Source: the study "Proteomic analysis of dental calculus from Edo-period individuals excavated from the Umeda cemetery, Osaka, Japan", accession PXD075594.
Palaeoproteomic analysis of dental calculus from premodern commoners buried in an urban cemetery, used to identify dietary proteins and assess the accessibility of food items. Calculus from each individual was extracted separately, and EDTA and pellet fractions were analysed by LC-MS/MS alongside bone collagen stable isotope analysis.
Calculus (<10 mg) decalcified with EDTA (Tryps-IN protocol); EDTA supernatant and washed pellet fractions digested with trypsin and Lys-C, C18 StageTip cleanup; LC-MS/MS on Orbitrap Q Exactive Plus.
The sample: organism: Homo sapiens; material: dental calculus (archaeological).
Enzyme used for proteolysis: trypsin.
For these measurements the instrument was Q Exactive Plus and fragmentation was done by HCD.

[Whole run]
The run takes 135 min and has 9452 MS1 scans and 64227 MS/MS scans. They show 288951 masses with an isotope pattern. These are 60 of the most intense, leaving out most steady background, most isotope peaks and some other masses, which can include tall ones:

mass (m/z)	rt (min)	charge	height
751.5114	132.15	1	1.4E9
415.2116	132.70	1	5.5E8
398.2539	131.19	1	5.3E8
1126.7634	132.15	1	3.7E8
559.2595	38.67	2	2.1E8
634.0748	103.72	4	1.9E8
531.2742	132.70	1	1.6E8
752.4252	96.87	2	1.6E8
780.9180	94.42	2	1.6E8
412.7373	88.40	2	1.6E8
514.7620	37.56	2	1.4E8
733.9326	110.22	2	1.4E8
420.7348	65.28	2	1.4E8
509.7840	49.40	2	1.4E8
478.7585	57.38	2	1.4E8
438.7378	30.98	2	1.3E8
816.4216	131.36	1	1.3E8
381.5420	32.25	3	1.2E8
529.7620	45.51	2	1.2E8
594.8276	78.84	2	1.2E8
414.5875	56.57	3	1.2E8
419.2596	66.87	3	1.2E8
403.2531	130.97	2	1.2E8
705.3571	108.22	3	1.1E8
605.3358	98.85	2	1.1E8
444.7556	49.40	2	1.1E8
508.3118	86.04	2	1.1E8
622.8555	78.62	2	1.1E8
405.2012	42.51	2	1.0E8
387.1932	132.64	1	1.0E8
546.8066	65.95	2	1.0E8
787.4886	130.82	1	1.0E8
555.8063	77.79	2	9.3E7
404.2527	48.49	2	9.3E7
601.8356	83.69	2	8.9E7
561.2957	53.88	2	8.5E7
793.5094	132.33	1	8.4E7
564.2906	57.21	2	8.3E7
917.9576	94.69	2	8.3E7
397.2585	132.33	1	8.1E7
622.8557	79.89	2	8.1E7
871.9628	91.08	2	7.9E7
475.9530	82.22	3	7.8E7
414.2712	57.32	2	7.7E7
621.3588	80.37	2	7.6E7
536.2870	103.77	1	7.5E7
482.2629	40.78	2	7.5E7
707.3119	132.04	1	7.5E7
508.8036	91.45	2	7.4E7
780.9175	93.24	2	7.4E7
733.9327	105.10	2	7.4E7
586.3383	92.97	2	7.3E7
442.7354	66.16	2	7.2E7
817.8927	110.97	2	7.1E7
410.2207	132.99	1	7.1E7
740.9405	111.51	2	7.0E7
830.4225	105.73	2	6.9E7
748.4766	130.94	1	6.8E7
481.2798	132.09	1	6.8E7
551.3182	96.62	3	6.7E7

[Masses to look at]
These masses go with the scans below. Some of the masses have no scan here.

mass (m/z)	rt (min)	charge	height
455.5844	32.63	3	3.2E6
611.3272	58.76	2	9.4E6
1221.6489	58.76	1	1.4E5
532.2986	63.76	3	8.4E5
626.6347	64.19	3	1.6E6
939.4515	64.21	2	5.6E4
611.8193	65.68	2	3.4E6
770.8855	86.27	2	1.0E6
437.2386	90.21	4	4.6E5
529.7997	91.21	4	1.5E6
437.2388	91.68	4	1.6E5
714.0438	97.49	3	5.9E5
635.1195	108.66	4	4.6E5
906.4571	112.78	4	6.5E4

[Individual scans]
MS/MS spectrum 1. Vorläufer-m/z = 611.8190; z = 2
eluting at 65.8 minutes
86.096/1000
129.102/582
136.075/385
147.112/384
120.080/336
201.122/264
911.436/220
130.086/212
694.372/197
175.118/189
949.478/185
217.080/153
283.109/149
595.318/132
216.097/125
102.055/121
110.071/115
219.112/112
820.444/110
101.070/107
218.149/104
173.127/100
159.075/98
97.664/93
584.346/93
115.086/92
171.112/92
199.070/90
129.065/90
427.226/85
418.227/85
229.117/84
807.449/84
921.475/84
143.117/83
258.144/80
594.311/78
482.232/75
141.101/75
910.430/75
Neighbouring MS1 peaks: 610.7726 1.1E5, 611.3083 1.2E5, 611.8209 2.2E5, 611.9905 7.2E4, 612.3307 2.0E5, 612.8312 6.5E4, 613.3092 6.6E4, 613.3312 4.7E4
Hits:
  TN(+0.98)AQIYLAEAK	80%
  TNAQ(+0.98)IYLAEAK	15%
Labelled peaks for the first candidate:
- 86.096: imm. L/I
- 101.070: imm. Q
- 102.055: imm. E
- 129.102: y(1)-18
- 130.086: y(1)-17
- 136.075: imm. Y
- 147.112: y(1)
- 199.070: b(2)-18
- 201.122: y(2)-17
- 217.080: b(2)
- 218.149: y(2)
- 418.227: y(4)
- 694.372: y(6)
- 807.449: y(7)

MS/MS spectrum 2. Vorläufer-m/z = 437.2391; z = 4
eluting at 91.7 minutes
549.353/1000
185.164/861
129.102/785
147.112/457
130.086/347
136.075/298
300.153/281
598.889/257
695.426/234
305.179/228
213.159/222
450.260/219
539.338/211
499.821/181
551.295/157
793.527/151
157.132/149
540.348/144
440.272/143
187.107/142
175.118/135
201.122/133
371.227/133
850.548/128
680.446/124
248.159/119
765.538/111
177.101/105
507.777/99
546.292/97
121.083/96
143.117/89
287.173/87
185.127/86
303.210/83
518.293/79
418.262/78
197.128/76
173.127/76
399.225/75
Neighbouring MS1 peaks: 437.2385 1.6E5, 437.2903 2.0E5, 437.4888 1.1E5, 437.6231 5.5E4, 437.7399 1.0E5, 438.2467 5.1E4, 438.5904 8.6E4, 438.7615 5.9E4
Hits:
  LADVFVSDGFGVVHRK	99%
Labelled peaks:
- 129.102: y(1)-18
- 130.086: y(1)-17
- 147.112: y(1)
- 157.132: a(2)
- 185.127: b(2)
- 300.153: b(3)
- 303.210: y(2)
- 371.227: a(4)
- 399.225: b(4)
- 440.272: y(3)
- 450.260: y(8)^2
- 507.777: y(9)^2
- 518.293: a(5)
- 539.338: y(4)
- 546.292: b(5)
- 551.295: y(10)^2
- 695.426: y(6)

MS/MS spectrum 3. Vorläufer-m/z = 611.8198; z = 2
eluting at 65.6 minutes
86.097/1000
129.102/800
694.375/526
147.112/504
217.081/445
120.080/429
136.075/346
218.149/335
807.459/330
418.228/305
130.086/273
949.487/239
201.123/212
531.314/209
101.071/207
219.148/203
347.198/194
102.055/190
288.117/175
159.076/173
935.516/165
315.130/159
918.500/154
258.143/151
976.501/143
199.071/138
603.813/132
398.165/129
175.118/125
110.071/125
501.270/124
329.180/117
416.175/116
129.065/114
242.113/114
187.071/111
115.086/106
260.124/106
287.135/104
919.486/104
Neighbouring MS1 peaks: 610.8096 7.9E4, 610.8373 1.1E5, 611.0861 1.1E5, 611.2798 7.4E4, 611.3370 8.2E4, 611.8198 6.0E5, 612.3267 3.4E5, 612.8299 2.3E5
Hits:
  TN(+0.98)AQIYLAEAK	99%
Labelled peaks:
- 86.097: imm. L/I
- 101.071: imm. Q
- 102.055: imm. E
- 129.102: y(1)-18
- 130.086: y(1)-17
- 136.075: imm. Y
- 147.112: y(1)
- 159.076: int. N(+0.98)A-28
- 187.071: int. N(+0.98)A
- 199.071: b(2)-18
- 201.123: y(2)-17
- 217.081: b(2)
- 218.149: y(2)
- 260.124: a(3)
- 288.117: b(3)
- 315.130: int. N(+0.98)AQ
- 329.180: y(3)-18
- 398.165: b(4)-18
- 416.175: b(4)
- 418.228: y(4)
- 531.314: y(5)
- 694.375: y(6)
- 807.459: y(7)
- 935.516: y(8)

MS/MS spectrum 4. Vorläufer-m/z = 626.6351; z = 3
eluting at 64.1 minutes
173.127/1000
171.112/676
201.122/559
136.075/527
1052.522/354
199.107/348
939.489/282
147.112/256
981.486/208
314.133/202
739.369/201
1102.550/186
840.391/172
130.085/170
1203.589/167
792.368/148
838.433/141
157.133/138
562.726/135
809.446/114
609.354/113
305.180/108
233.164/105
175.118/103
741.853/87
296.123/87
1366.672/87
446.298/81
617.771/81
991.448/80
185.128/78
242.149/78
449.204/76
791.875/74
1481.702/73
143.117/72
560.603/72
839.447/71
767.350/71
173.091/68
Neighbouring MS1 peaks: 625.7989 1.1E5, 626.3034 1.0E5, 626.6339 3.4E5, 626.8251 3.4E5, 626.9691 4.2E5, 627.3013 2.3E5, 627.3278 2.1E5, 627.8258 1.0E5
Hits:
  PTPTDYTYTVYRDGTK	99%
Labelled peaks:
- 130.085: y(1)-17
- 136.075: imm. Y
- 147.112: y(1)
- 171.112: a(2)
- 173.127: int. TV-28
- 199.107: b(2)
- 201.122: int. TV
- 296.123: int. PTD-18
- 305.180: y(3)
- 314.133: int. PTD
- 560.603: y(14)^3
- 739.369: y(6)
- 791.875: y(13)^2
- 838.433: y(7)
- 840.391: y(14)^2
- 939.489: y(8)
- 1102.550: y(9)
- 1203.589: y(10)
- 1366.672: y(11)
- 1481.702: y(12)

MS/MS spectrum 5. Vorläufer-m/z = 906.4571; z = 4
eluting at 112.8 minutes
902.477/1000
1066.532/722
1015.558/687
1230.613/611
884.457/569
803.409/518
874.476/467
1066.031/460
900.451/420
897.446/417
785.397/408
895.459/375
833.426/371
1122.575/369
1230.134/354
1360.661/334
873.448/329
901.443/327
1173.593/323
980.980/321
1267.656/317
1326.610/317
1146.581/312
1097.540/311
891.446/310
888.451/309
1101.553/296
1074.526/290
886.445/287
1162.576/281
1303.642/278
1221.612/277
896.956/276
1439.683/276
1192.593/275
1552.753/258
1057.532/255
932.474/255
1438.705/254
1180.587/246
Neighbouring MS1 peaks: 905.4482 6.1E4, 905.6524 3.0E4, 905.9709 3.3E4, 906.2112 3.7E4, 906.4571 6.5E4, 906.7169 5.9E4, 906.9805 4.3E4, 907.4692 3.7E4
Hits:
  FLEHSRIYAFAGGGQTELFIGSADLMHRNLDR at M+1	30%
Labelled peaks:
- 980.980: b(18)-17^2

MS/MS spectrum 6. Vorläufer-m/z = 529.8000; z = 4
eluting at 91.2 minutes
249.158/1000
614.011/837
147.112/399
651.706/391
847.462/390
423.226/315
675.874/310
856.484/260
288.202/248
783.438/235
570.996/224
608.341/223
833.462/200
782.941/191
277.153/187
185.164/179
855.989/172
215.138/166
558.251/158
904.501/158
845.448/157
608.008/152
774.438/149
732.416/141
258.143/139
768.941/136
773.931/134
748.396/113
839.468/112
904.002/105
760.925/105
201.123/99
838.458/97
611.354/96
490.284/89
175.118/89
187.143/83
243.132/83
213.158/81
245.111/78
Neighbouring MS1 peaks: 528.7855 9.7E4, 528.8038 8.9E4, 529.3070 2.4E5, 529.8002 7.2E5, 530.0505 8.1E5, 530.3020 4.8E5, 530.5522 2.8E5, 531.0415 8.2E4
Hits:
  YLESAGARVVPVRLDLTEK	70%
Labelled peaks:
- 147.112: y(1)
- 187.143: int. LT-28
- 215.138: int. LT
- 243.132: int. LE
- 249.158: a(2)
- 258.143: y(2)-18
- 277.153: b(2)
- 490.284: y(4)
- 570.996: y(16)^3
- 614.011: y(17)^3
- 651.706: y(18)^3
- 855.989: y(16)^2
- 856.484: y(7)-18

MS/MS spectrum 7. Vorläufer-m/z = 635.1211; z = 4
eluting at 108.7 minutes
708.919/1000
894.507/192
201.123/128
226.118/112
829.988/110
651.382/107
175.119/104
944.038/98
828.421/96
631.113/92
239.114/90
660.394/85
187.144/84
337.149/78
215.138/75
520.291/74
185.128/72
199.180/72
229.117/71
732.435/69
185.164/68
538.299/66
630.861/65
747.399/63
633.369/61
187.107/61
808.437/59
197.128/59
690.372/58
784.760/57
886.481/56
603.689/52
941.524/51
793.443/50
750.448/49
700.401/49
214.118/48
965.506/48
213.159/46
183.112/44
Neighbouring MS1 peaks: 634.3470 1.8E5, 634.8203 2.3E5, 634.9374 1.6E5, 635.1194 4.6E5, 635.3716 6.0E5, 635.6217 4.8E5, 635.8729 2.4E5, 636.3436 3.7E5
Hits:
  HTLSVLVENKPGVLTRVSALFTR	90%
Labelled peaks:
- 175.119: y(1)
- 183.112: int. LS-18
- 185.128: int. AL
- 185.164: int. VL-28
- 187.107: int. SV
- 187.144: int. TL-28
- 197.128: int. TL-18
- 201.123: int. LS
- 213.159: int. VL
- 215.138: int. TL
- 229.117: int. VE
- 239.114: b(2)
- 520.291: b(5)-18
- 538.299: b(5)
- 630.861: prec-17^4
- 631.113: prec-17^4 iso1
- 633.369: b(6)-18
- 651.382: b(6)
- 660.394: y(12)^2
- 700.401: y(13)-17^2
- 708.919: y(13)^2
- 732.435: b(7)-18
- 750.448: b(7)
- 829.988: y(15)^2
- 894.507: y(16)^2
- 944.038: y(17)^2

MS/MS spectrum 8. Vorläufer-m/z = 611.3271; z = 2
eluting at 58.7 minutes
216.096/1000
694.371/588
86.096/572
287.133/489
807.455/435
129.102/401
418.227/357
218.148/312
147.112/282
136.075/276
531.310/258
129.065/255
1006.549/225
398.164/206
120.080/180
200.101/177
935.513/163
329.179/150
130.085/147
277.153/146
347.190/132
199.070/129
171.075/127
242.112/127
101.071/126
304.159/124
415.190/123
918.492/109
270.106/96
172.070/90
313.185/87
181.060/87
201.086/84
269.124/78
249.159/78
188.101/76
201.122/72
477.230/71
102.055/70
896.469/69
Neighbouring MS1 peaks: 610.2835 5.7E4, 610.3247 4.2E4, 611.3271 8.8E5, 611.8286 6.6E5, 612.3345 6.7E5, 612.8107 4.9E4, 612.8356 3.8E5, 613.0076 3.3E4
Compared with scan 3, this peptide measures about 0.99 Da lighter. Recurring here: scan 3's y(1), y(2), y(4), y(5), y(6), y(7) and y(8). Shifted by that mass: that scan's b(2) to 216.096, b(3) to 287.133, b(4) to 415.190.
Hits:
  TNAQIYLAEAK	99%
Labelled peaks:
- 86.096: imm. L/I
- 101.071: imm. Q
- 102.055: imm. E
- 129.102: y(1)-18
- 130.085: y(1)-17
- 136.075: imm. Y
- 147.112: y(1)
- 188.101: a(2)
- 199.070: b(2)-17
- 200.101: int. AQ
- 201.086: int. AE
- 201.122: y(2)-17
- 216.096: b(2)
- 218.148: y(2)
- 249.159: int. IY-28
- 269.124: b(3)-18
- 270.106: b(3)-17
- 277.153: int. IY
- 287.133: b(3)
- 313.185: int. AQI
- 329.179: y(3)-18
- 347.190: y(3)
- 398.164: b(4)-17
- 415.190: b(4)
- 418.227: y(4)
- 477.230: int. YLAE
- 531.310: y(5)
- 694.371: y(6)
- 807.455: y(7)
- 918.492: y(8)-17
- 935.513: y(8)
- 1006.549: y(9)

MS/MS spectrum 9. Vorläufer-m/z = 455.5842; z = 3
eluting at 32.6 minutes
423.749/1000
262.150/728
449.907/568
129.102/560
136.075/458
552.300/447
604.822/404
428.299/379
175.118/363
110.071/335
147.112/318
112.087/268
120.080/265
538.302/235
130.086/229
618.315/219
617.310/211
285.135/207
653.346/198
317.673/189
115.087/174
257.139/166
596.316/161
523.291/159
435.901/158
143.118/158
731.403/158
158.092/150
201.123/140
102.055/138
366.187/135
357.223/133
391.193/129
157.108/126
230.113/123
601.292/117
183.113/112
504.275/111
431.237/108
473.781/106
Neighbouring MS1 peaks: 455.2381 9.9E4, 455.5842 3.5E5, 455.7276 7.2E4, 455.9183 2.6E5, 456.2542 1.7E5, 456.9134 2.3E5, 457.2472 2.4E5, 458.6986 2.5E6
Hits:
  RYTGRLNLESR	99%
Labelled peaks:
- 102.055: imm. E
- 112.087: imm. R-17
- 136.075: imm. Y
- 157.108: y(1)-18
- 158.092: y(1)-17
- 175.118: y(1)
- 262.150: y(2)
- 317.673: b(5)^2
- 391.193: y(3)
- 431.237: b(7)^2
- 449.907: prec-17^3
- 504.275: y(4)
- 523.291: y(9)^2
- 552.300: b(9)^2
- 601.292: y(5)-17
- 604.822: y(10)^2
- 617.310: b(5)-17
- 618.315: y(5)
- 731.403: y(6)

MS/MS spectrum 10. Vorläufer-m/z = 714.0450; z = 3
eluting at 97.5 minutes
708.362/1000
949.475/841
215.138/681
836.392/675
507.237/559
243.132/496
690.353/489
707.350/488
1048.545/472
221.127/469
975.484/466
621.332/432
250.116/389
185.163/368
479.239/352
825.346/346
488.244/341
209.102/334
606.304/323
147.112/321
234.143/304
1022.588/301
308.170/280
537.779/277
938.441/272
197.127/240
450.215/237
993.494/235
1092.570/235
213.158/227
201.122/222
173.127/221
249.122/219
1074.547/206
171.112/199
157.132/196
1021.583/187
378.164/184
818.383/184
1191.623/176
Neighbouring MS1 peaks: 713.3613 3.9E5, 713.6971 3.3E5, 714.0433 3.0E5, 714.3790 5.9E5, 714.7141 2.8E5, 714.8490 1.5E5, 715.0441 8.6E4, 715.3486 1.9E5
Hits:
  AHVVDVAPTSVVIETIGSESK at M+2	65%
Labelled peaks:
- 147.112: y(1)
- 209.102: b(2)
- 234.143: y(2)
- 308.170: b(3)
- 450.215: y(4)
- 507.237: y(5)
- 621.332: b(6)

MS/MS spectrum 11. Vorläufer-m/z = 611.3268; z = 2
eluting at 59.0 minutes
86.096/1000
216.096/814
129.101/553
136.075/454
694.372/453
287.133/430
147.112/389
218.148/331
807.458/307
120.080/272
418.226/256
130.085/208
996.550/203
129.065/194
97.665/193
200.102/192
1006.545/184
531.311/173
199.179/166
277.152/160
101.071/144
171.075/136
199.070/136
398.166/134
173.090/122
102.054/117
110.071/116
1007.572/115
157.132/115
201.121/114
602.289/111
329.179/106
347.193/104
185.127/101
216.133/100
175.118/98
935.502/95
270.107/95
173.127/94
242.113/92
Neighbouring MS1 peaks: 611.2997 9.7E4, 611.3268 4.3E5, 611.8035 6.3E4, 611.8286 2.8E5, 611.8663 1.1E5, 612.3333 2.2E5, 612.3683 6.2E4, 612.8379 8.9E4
Same precursor as scan 8 and at about the same time. Recurring here: that scan's y(2), y(3), y(4), y(5), y(6), y(7), y(8) and y(9).
Hits:
  TNAQIYLAEAK	99%
Labelled peaks:
- 86.096: imm. L/I
- 101.071: imm. Q
- 102.054: imm. E
- 129.101: y(1)-18
- 130.085: y(1)-17
- 136.075: imm. Y
- 147.112: y(1)
- 157.132: int. LA-28
- 185.127: int. LA
- 199.070: b(2)-17
- 200.102: int. AQ
- 201.121: y(2)-17
- 216.096: b(2)
- 218.148: y(2)
- 270.107: b(3)-17
- 277.152: int. IY
- 287.133: b(3)
- 329.179: y(3)-18
- 347.193: y(3)
- 398.166: b(4)-17
- 418.226: y(4)
- 531.311: y(5)
- 694.372: y(6)
- 807.458: y(7)
- 935.502: y(8)
- 1006.545: y(9)

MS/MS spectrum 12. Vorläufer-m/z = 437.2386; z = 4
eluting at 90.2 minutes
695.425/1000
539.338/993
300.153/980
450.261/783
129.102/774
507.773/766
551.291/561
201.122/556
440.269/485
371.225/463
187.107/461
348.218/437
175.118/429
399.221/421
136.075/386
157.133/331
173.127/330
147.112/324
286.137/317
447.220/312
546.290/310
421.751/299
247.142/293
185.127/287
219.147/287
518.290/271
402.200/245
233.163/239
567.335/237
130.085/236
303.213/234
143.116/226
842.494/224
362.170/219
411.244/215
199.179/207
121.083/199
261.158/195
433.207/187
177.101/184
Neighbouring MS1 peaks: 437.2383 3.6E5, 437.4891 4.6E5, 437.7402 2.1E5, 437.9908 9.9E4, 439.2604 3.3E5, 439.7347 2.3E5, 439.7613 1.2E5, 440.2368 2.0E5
Same precursor as scan 2. Shared peaks include scan 2's y(1), y(2), y(3), y(4), y(6), y(8)^2, y(9)^2 and y(10)^2.
Hits:
  LADVFVSDGFGVVHRK	99%
Labelled peaks:
- 129.102: y(1)-18
- 130.085: y(1)-17
- 147.112: y(1)
- 157.133: a(2)
- 185.127: b(2)
- 187.107: int. VS
- 219.147: int. VF-28
- 247.142: int. VF
- 286.137: int. ADV
- 300.153: b(3)
- 303.213: y(2)
- 348.218: y(6)^2
- 362.170: int. DVF
- 371.225: a(4)
- 399.221: b(4)
- 421.751: y(7)^2
- 433.207: int. ADVF
- 440.269: y(3)
- 450.261: y(8)^2
- 507.773: y(9)^2
- 539.338: y(4)
- 546.290: b(5)
- 551.291: y(10)^2
- 695.425: y(6)
- 842.494: y(7)

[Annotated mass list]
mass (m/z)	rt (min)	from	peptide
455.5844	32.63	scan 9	RYTGRLNLESR
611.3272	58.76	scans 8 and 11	TNAQIYLAEAK
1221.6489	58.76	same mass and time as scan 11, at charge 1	TNAQIYLAEAK
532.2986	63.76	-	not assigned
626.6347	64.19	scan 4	PTPTDYTYTVYRDGTK
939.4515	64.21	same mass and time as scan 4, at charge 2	PTPTDYTYTVYRDGTK
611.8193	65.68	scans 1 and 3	TN(+0.98)AQIYLAEAK
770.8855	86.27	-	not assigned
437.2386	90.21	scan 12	LADVFVSDGFGVVHRK
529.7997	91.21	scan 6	YLESAGARVVPVRLDLTEK (uncertain)
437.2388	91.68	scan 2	LADVFVSDGFGVVHRK
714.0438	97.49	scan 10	AHVVDVAPTSVVIETIGSESK at M+2 (uncertain)
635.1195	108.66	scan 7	HTLSVLVENKPGVLTRVSALFTR
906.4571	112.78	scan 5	FLEHSRIYAFAGGGQTELFIGSADLMHRNLDR at M+1 (only a guess)